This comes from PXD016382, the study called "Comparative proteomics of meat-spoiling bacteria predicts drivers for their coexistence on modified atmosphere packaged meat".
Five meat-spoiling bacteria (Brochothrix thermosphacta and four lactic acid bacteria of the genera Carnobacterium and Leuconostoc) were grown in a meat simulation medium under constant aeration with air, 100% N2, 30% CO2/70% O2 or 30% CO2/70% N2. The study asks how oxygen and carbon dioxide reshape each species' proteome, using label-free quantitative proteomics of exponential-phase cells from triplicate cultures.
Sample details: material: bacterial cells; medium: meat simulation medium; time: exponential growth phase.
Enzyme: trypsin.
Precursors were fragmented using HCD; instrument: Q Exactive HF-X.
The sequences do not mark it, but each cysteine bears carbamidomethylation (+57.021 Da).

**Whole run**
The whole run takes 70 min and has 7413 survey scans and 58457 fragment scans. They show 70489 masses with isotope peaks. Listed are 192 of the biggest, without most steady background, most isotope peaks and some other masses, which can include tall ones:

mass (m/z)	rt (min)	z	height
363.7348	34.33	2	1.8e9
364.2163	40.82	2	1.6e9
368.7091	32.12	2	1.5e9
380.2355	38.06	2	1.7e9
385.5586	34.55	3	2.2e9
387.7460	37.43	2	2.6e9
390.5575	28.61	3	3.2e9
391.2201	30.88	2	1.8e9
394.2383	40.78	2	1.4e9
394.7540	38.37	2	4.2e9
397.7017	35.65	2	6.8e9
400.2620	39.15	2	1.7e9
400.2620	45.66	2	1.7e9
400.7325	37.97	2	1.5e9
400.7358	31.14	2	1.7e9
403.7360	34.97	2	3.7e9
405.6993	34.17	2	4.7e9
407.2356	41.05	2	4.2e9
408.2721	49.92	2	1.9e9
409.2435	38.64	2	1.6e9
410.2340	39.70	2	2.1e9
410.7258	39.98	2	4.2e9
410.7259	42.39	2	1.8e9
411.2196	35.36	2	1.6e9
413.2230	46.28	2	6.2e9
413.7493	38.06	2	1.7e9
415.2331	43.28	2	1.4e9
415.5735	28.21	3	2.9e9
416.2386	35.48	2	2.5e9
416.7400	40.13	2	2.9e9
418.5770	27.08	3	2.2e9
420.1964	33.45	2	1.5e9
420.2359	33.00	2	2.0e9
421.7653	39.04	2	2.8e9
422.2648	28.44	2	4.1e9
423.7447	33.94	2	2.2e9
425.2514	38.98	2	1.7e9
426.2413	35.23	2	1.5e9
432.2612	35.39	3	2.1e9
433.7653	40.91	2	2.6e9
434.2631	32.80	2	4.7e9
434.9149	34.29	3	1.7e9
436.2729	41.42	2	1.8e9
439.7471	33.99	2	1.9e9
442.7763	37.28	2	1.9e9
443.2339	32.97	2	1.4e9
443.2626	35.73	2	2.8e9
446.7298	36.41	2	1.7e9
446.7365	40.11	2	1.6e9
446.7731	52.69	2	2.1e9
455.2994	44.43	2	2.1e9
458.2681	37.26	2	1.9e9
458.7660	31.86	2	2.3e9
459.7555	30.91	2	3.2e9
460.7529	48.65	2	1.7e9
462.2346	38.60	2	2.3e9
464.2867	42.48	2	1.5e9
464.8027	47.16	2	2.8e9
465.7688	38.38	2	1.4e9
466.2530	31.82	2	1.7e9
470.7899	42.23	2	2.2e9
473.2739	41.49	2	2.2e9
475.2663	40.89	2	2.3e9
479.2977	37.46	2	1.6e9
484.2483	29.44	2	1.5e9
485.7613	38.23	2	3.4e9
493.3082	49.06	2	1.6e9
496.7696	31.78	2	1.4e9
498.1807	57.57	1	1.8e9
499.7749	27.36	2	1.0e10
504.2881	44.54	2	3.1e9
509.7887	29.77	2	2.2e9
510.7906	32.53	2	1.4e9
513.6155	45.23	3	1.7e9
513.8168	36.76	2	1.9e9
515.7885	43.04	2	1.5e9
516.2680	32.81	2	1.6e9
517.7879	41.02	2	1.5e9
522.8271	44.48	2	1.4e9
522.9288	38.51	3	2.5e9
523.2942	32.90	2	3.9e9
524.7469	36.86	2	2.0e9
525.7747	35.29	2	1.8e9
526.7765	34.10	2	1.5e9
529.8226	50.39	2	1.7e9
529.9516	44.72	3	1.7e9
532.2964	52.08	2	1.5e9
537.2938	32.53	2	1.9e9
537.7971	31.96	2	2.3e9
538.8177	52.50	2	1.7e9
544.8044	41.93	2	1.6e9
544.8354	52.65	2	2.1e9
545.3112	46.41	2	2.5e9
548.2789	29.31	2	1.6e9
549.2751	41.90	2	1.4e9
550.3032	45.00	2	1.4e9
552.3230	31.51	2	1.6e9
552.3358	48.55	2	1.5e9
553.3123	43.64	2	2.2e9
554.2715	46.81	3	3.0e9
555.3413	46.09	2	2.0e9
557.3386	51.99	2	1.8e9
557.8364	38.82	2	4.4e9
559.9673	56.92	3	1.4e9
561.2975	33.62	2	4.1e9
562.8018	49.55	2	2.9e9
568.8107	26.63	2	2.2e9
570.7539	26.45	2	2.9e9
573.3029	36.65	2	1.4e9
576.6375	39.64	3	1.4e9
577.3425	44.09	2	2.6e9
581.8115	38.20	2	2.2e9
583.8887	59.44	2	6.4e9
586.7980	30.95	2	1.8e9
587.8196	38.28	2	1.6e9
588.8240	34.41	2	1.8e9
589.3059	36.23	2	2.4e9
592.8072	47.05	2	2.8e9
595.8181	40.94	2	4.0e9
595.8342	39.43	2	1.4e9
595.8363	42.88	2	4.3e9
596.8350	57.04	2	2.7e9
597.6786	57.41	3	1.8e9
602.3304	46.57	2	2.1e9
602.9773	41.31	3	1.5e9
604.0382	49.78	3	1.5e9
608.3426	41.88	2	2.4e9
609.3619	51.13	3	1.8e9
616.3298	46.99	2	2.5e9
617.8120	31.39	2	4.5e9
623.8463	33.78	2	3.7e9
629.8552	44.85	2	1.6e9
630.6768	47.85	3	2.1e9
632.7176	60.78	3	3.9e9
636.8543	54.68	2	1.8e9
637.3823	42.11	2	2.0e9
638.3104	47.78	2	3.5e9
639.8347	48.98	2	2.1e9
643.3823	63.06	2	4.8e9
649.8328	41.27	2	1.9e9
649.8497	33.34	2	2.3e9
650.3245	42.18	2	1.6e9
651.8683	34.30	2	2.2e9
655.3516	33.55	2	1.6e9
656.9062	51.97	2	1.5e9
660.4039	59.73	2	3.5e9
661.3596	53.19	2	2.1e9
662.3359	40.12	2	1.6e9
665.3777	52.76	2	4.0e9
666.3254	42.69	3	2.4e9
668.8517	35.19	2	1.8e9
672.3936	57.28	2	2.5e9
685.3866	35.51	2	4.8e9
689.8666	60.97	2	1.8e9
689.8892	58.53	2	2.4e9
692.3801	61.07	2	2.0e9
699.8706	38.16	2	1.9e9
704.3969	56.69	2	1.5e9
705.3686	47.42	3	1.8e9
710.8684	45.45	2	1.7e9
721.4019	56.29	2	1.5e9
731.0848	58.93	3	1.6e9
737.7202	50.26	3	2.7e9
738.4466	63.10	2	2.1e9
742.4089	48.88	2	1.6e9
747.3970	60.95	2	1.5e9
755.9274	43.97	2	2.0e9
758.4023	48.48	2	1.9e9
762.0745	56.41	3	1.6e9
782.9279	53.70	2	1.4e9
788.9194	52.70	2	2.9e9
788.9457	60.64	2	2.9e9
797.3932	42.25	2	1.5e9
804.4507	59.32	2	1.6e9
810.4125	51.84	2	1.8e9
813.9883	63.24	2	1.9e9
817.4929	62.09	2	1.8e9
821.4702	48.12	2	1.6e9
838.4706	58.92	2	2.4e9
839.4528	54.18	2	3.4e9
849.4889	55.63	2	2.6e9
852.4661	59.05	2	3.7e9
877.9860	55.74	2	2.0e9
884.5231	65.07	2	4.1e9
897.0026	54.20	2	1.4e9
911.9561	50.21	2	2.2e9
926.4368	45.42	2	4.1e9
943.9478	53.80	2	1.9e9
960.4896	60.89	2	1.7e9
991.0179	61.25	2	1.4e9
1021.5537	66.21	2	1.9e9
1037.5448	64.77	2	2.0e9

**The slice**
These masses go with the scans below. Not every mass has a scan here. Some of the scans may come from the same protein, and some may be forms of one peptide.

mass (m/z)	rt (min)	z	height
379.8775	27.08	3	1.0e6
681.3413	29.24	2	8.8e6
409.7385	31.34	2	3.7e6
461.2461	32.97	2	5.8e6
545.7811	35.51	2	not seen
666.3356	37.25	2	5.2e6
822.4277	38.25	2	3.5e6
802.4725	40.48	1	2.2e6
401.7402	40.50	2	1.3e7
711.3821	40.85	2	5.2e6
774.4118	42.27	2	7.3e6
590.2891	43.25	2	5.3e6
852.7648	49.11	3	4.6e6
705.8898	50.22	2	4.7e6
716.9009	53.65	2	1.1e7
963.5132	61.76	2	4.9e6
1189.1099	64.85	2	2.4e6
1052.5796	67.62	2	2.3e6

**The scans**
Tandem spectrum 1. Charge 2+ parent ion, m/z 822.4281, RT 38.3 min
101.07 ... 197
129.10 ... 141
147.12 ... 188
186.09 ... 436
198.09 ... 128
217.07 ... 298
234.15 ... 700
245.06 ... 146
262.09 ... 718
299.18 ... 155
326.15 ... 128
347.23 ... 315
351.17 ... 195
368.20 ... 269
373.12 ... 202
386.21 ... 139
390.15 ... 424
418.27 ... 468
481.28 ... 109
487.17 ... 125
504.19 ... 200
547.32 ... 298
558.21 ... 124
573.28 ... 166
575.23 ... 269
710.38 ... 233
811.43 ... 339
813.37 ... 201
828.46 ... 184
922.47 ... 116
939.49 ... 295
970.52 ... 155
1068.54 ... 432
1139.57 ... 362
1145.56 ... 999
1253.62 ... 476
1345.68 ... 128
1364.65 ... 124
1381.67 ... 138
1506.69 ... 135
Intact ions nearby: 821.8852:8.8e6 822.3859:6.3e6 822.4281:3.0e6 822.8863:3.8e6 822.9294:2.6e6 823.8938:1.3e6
Peptide candidates:
  GQISLPESAQSEQAAK | 90%
From: Membrane transport protein MMPL domain-containing protein (CNY62_04670, A0A291BX12)
Annotated peaks:
101.07,immonium Q
129.10,y1-H2O
147.12,y1
186.09,b2
299.18,b3
368.20,b4-H2O
386.21,b4
481.28,b5-H2O
573.28,y11²⁺
1145.56,y11
1345.68,y13

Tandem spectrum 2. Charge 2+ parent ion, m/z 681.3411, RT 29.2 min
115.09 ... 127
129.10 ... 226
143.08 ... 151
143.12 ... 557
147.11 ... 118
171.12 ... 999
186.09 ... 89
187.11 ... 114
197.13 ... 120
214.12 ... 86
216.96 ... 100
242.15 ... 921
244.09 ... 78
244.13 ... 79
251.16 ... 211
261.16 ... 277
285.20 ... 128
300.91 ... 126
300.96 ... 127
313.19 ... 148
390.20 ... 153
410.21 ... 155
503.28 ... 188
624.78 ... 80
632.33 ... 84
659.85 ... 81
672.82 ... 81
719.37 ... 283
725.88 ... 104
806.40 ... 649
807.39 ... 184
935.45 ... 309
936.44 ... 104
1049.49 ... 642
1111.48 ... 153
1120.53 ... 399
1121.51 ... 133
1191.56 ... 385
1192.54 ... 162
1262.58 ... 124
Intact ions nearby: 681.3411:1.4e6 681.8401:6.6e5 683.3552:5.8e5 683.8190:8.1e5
Peptide candidates:
  VAAANESSELENK | 99%
From: Membrane transport protein MMPL domain-containing protein (CNY62_04670, A0A291BX12)
Annotated peaks:
115.09,internal AA-CO
129.10,y1-H2O
143.08,internal AA
143.12,a2
147.11,y1
171.12,b2
186.09,internal AN
214.12,internal AAA
242.15,b3
244.13,y2-NH3
261.16,y2
285.20,a4
313.19,b4
390.20,y3
410.21,b5-NH3
503.28,y4
632.33,y5
672.82,prec-NH3²⁺
719.37,y6
806.40,y7
935.45,y8
1049.49,y9
1120.53,y10
1191.56,y11

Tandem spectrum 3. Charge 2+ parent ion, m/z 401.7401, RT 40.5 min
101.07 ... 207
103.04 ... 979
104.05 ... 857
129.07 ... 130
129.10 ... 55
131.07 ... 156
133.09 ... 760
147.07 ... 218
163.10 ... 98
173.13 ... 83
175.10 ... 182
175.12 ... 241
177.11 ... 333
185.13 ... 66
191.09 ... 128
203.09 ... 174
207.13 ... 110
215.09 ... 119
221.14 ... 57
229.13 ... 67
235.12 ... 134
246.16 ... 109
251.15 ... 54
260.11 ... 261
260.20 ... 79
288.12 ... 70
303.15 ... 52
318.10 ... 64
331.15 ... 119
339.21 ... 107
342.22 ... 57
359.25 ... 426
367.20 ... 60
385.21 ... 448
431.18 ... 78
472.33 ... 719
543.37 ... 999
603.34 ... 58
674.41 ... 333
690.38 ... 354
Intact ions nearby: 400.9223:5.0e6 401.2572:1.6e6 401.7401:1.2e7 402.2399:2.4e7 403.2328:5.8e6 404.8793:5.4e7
Peptide candidates:
  GAMAIIAR | 99%
From: Holliday junction branch migration complex subunit RuvA (ruvA, A0A1D2L474)
Annotated peaks:
101.07,a2
104.05,immonium M
129.07,b2
175.12,y1
185.13,internal AI
203.09,internal AM
229.13,y2-NH3
246.16,y2
260.11,b3
303.15,a4
331.15,b4
342.22,y3-NH3
359.25,y3
472.33,y4
543.37,y5
674.41,y6

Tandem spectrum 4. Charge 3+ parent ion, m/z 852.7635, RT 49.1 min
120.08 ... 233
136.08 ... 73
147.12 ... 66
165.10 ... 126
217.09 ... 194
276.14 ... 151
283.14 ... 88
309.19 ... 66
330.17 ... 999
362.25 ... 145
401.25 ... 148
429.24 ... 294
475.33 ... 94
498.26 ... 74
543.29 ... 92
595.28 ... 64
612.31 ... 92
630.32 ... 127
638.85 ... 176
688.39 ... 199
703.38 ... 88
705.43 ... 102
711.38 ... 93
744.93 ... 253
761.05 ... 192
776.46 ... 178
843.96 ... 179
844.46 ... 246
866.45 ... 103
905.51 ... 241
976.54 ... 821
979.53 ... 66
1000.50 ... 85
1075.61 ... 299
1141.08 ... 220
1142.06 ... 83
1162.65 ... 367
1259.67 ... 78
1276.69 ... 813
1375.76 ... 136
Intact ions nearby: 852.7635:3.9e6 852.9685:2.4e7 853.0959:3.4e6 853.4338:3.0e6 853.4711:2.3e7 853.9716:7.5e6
Peptide candidates:
  FQPGQGPATTSNVYELYADDVKR | 60%
From: Glycoside hydrolase family 1 protein (CNY62_08035, A0A1D2KCZ2), if the peptide is right
Annotated peaks:
120.08,immonium F
136.08,immonium Y
276.14,b2
703.38,y6
866.45,y7
979.53,y8

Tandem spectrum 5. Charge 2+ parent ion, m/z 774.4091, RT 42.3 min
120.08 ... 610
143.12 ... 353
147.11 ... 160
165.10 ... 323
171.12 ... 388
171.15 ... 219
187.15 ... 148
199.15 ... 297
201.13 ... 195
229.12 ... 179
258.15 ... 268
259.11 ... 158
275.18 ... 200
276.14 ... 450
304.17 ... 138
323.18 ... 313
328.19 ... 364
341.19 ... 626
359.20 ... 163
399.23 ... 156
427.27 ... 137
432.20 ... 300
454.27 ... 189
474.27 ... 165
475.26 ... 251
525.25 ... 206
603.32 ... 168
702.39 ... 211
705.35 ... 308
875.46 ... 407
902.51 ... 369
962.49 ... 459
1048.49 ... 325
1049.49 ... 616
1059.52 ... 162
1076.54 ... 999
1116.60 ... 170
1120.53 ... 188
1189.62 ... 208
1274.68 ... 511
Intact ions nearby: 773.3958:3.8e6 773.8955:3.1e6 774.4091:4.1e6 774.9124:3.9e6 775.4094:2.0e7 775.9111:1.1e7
Peptide candidates:
  GLSTINSGLTEAEQK | 99%
From: Membrane transport protein MMPL domain-containing protein (CNY62_04670, A0A291BX12)
Annotated peaks:
143.12,a2
147.11,y1
171.12,b2
201.13,internal LS
258.15,b3
275.18,y2
341.19,b4-H2O
359.20,b4
454.27,b5-H2O
475.26,y4
705.35,y6
875.46,y8
962.49,y9
1059.52,y10-NH3
1076.54,y10
1189.62,y11

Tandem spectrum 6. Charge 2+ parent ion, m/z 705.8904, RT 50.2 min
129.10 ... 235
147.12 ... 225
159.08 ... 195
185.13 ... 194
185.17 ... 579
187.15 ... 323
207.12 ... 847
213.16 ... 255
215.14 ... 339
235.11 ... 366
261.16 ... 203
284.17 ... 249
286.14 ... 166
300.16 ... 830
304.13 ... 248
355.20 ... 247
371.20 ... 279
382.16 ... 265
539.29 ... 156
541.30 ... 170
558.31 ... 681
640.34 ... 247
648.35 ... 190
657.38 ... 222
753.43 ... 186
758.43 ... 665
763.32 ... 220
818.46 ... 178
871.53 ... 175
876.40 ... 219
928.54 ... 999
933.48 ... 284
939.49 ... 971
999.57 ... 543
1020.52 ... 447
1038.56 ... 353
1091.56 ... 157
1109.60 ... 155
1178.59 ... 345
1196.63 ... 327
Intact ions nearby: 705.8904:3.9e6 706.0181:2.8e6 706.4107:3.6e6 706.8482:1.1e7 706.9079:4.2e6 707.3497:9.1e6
Peptide candidates:
  LTSAVGELTTGFSK | 99%
From: Membrane transport protein MMPL domain-containing protein (CNY62_04670, A0A291BX12)
Annotated peaks:
129.10,y1-H2O
147.12,y1
187.15,a2
215.14,b2
284.17,b3-H2O
286.14,internal VGE
300.16,internal GEL
355.20,b4-H2O
539.29,y5
640.34,y6
753.43,y7
939.49,y9
1038.56,y10
1109.60,y11
1196.63,y12

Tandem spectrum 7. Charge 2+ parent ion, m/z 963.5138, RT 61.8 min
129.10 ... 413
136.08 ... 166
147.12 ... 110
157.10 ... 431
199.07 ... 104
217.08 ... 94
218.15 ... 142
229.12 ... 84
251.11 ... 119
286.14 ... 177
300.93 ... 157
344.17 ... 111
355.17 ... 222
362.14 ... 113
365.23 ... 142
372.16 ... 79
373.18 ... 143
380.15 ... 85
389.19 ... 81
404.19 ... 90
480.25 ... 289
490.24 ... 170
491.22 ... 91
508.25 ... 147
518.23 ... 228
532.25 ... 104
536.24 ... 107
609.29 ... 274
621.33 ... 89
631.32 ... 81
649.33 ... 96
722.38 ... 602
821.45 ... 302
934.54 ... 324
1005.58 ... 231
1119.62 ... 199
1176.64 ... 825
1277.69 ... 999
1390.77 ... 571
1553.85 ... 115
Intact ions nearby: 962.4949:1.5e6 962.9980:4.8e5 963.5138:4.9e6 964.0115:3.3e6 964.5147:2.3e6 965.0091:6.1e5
Peptide candidates:
  GVESYLTGNALVLEDFAK | 99%
From: Membrane transport protein MMPL domain-containing protein (CNY62_04670, A0A291BX12)
Annotated peaks:
129.10,a2
136.08,immonium Y
147.12,y1
157.10,b2
199.07,internal ES-H2O
217.08,internal ES
218.15,y2
229.12,internal VE
251.11,internal SY
286.14,b3
355.17,b4-H2O
362.14,internal ESY-H2O
365.23,y3
373.18,b4
380.15,internal ESY
480.25,y4
508.25,a5
518.23,b5-H2O
536.24,b5
609.29,y5
621.33,a6
631.32,b6-H2O
649.33,b6
722.38,y6
821.45,y7
934.54,y8
1005.58,y9
1119.62,y10
1176.64,y11
1277.69,y12
1390.77,y13
1553.85,y14

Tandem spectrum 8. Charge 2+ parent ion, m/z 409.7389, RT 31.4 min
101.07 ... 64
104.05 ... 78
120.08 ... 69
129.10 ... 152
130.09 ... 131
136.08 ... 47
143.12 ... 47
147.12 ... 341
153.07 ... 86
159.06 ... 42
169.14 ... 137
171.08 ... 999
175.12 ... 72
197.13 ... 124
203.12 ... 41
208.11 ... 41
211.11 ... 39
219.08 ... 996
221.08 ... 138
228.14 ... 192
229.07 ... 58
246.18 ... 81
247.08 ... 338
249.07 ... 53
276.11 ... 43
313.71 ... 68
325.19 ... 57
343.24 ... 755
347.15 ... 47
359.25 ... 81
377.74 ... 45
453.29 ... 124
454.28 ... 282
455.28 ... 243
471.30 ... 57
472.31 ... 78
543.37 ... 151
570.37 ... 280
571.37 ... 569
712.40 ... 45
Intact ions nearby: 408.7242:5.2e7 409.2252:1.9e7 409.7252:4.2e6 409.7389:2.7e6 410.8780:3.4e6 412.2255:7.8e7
Compared with scan 3, this peptide measures about 16.00 Da heavier. Shared peaks include that scan's y1, y3 and y5. Moved by the same mass: that scan's b3 to 276.11.
Peptide candidates:
  GAM[Oxidation]AIIAR | 90%
From: Holliday junction branch migration complex subunit RuvA (ruvA, A0A1D2L474)
Annotated peaks:
101.07,a2
104.05,immonium M
175.12,y1
276.11,b3
359.25,y3
543.37,y5

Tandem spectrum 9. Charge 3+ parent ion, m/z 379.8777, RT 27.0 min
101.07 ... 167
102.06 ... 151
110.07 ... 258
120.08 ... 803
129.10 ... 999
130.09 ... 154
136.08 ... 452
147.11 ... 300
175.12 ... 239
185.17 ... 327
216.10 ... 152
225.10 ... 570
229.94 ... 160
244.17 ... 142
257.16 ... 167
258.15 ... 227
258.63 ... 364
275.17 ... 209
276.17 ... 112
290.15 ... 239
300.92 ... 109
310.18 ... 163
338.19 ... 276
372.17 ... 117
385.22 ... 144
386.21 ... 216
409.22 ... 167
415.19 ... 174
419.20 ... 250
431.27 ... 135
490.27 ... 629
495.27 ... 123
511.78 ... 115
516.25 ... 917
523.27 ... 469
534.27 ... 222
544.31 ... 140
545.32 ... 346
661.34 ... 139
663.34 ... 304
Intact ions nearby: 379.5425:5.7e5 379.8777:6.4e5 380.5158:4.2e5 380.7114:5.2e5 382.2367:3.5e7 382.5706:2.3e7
Peptide candidates:
  FKEELSQQK picked at isotope +1 | 99%
From: Membrane transport protein MMPL domain-containing protein (CNY62_04670, A0A291BX12)
Annotated peaks:
101.07,immonium Q
102.06,immonium E
120.08,immonium F
129.10,y1-H2O
130.09,y1-NH3
147.11,y1
257.16,y2-H2O
258.15,y2-NH3
258.63,b4-H2O²⁺
275.17,y2
276.17,b2
385.22,y3-H2O
386.21,y3-NH3
490.27,y4
495.27,y8²⁺
516.25,b4-H2O
534.27,b4

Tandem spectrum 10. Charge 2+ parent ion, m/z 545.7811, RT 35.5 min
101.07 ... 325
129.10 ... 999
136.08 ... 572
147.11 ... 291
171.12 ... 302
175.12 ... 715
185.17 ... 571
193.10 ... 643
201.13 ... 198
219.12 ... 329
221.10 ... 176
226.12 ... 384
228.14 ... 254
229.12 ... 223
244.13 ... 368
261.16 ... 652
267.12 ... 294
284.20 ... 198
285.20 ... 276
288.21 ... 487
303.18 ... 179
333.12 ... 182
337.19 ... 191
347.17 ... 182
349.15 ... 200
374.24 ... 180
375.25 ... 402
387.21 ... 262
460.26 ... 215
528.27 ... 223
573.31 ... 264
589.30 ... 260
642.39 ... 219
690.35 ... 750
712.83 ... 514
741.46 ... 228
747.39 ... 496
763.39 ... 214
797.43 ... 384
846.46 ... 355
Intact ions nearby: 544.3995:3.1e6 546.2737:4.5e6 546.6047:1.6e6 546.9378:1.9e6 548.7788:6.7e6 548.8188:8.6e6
Peptide candidates:
  EGTITEIGDR | 90%
From: Membrane transport protein MMPL domain-containing protein (CNY62_04670, A0A291BX12)
Annotated peaks:
175.12,y1
347.17,y3
460.26,y4
589.30,y5
690.35,y6

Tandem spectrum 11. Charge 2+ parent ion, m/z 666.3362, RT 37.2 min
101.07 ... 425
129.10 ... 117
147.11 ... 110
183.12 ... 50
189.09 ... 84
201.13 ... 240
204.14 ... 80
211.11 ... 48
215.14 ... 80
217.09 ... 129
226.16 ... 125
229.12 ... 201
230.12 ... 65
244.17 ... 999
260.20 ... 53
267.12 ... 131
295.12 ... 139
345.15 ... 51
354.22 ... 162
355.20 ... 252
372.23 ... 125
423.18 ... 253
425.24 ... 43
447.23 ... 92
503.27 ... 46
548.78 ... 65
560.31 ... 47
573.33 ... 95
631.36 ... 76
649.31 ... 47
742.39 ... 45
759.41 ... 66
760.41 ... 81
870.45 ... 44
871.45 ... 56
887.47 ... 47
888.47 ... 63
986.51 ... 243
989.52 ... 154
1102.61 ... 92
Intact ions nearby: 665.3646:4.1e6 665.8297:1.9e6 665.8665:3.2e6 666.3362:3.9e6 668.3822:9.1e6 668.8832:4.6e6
Peptide candidates:
  SEQPMANPTDLK picked at isotope +1 | 75%
From: Membrane transport protein MMPL domain-containing protein (CNY62_04670, A0A291BX12), if the peptide is right
Annotated peaks:
101.07,immonium Q
129.10,y1-H2O
147.11,y1
189.09,a2
217.09,b2
260.20,y2
345.15,b3
548.78,y10-H2O²⁺
573.33,y5
871.45,y8-H2O
986.51,y9

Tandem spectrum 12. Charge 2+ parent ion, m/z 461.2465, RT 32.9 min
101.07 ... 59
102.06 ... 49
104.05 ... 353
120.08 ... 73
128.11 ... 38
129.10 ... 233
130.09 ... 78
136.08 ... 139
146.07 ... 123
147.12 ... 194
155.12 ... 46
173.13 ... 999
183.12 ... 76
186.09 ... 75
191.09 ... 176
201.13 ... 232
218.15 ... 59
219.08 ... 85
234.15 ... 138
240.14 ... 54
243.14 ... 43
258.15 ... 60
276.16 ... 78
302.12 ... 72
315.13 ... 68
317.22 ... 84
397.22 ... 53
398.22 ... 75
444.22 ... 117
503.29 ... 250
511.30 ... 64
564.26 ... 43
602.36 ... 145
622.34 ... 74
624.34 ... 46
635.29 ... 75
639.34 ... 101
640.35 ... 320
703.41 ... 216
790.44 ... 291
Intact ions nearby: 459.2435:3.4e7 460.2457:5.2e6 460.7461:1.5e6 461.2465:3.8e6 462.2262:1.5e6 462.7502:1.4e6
Peptide candidates:
  MSTVGEGLK | 99%
From: Membrane transport protein MMPL domain-containing protein (CNY62_04670, A0A291BX12)
Annotated peaks:
102.06,immonium E
104.05,immonium M
129.10,y1-H2O
130.09,y1-NH3
147.12,y1
191.09,a2
219.08,b2
240.14,internal TVG-H2O
258.15,internal TVG
302.12,b3-H2O
317.22,y3
503.29,y5
602.36,y6
703.41,y7
790.44,y8

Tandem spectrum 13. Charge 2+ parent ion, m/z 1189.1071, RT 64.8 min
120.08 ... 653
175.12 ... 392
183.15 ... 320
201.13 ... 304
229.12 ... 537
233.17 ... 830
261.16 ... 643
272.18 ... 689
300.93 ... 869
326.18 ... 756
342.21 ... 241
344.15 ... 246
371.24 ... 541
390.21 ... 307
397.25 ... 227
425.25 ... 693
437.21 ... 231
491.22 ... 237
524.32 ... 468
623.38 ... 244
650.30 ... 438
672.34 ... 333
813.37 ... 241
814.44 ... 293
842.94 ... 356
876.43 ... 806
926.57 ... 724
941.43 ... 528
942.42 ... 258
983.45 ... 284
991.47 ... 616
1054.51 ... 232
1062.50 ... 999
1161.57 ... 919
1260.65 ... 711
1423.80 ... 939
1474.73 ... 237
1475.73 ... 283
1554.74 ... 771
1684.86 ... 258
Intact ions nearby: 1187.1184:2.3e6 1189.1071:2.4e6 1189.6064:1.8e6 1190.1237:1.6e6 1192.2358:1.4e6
Peptide candidates: no peptide assigned

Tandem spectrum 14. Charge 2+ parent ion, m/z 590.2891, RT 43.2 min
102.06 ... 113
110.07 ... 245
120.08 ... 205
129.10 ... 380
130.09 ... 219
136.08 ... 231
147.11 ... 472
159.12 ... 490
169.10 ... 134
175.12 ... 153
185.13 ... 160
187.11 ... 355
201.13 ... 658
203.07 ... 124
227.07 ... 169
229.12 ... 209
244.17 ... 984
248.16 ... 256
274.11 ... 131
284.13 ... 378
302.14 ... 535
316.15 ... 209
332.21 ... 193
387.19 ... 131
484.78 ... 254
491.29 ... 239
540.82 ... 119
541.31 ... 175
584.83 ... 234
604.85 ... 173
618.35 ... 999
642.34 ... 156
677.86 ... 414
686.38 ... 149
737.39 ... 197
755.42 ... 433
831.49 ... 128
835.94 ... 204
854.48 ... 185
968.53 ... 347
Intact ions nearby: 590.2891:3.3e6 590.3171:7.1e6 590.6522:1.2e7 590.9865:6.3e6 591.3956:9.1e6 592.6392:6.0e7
Peptide candidates:
  EDDGSTFAIPK | 60%
From: Membrane transport protein MMPL domain-containing protein (CNY62_04670, A0A291BX12), if the peptide is right
Annotated peaks:
102.06,a1
120.08,immonium F
130.09,y1-NH3
147.11,y1
227.07,b2-H2O
244.17,y2

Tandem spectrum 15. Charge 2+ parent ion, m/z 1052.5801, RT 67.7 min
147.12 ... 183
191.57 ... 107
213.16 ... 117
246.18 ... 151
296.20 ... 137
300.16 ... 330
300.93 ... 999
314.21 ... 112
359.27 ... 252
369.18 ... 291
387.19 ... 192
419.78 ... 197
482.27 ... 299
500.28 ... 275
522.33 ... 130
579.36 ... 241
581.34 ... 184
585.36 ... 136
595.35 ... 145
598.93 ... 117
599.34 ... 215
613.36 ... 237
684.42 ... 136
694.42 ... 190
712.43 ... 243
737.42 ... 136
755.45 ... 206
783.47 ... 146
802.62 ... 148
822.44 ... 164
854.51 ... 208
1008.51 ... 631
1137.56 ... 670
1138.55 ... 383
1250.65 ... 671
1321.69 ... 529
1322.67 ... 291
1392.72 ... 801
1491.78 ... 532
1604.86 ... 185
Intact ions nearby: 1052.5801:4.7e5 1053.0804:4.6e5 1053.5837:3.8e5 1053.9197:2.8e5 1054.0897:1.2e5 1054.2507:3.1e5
Peptide candidates:
  GELSLLVAAIEGENEGYLVK | 99%
From: Holliday junction branch migration complex subunit RuvA (ruvA, A0A1D2L474)
Annotated peaks:
147.12,y1
213.16,internal LV
246.18,y2
296.20,internal LSL-H2O
300.16,b3
314.21,internal LSL
359.27,y3
369.18,b4-H2O
387.19,b4
482.27,b5-H2O
500.28,b5
522.33,y4
579.36,y5
595.35,b6-H2O
613.36,b6
694.42,b7-H2O
712.43,b7
783.47,b8
822.44,y7
854.51,b9
1008.51,y9
1137.56,y10
1250.65,y11
1321.69,y12
1392.72,y13
1491.78,y14
1604.86,y15

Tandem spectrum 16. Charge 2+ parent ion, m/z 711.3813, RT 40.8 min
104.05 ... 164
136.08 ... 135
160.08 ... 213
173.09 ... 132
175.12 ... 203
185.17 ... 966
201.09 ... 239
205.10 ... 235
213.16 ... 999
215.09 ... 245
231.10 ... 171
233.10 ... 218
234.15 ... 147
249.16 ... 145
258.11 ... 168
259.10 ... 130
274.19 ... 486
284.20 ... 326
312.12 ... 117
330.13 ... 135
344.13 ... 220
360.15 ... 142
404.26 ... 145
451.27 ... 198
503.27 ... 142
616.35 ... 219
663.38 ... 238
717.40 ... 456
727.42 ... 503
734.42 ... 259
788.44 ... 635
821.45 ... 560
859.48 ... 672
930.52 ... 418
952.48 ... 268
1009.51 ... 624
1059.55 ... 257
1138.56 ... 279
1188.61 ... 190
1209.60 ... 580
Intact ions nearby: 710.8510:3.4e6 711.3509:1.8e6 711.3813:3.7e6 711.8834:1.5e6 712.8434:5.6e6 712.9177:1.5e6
Peptide candidates:
  VLAEGMSASTAGLSK | 99%
From: Membrane transport protein MMPL domain-containing protein (CNY62_04670, A0A291BX12)
Annotated peaks:
104.05,immonium M
173.09,internal TA
185.17,a2
201.09,internal AE
213.16,b2
234.15,y2
258.11,internal AEG
284.20,b3
404.26,y4
663.38,y7
734.42,y8
821.45,y9
1009.51,y11
1138.56,y12
1188.61,b13
1209.60,y13
Probably co-isolated: MTEEAAATLNDVR/2 at m/z 710.85, with y1 175.12, b2 233.10, y2 274.19, y4 503.27, y5 616.35, y6 717.40, y7 788.44, y8 859.48, y9 930.52, y10 1059.55

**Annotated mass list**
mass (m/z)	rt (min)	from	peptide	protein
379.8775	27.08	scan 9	FKEELSQQK picked at isotope +1	Membrane transport protein MMPL domain-containing protein (A0A291BX12)
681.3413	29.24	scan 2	VAAANESSELENK	Membrane transport protein MMPL domain-containing protein (A0A291BX12)
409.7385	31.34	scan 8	GAM[Oxidation]AIIAR	ruvA
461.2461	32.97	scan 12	MSTVGEGLK	Membrane transport protein MMPL domain-containing protein (A0A291BX12)
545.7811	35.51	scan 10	EGTITEIGDR	Membrane transport protein MMPL domain-containing protein (A0A291BX12)
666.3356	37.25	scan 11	SEQPMANPTDLK picked at isotope +1 (uncertain)	Membrane transport protein MMPL domain-containing protein (A0A291BX12), if the peptide is right
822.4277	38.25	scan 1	GQISLPESAQSEQAAK	Membrane transport protein MMPL domain-containing protein (A0A291BX12)
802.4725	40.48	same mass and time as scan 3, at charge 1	GAMAIIAR	ruvA
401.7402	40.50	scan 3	GAMAIIAR	ruvA
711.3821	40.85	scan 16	VLAEGMSASTAGLSK	Membrane transport protein MMPL domain-containing protein (A0A291BX12)
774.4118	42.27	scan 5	GLSTINSGLTEAEQK	Membrane transport protein MMPL domain-containing protein (A0A291BX12)
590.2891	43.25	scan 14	EDDGSTFAIPK (uncertain)	Membrane transport protein MMPL domain-containing protein (A0A291BX12), if the peptide is right
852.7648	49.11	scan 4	FQPGQGPATTSNVYELYADDVKR (uncertain)	Glycoside hydrolase family 1 protein (A0A1D2KCZ2), if the peptide is right
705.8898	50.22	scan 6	LTSAVGELTTGFSK	Membrane transport protein MMPL domain-containing protein (A0A291BX12)
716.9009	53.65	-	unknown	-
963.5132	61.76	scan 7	GVESYLTGNALVLEDFAK	Membrane transport protein MMPL domain-containing protein (A0A291BX12)
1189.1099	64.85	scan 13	unknown	-
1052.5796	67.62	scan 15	GELSLLVAAIEGENEGYLVK	ruvA

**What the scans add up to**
- Scans 1, 2, 5, 6, 7, 9, 10, 12 and 16: 9 peptides of Membrane transport protein MMPL domain-containing protein (CNY62_04670, A0A291BX12). These scans cover residues 40-55, 137-146, 155-172, 259-267, 488-502, 531-544, 642-650, 742-756 and 833-845 of its 1037 residues. Scans 11 and 14 may belong here too.
- Scans 3, 8 and 15: 2 peptides of Holliday junction branch migration complex subunit RuvA (ruvA, A0A1D2L474). These scans cover residues 84-111 of its 196 residues.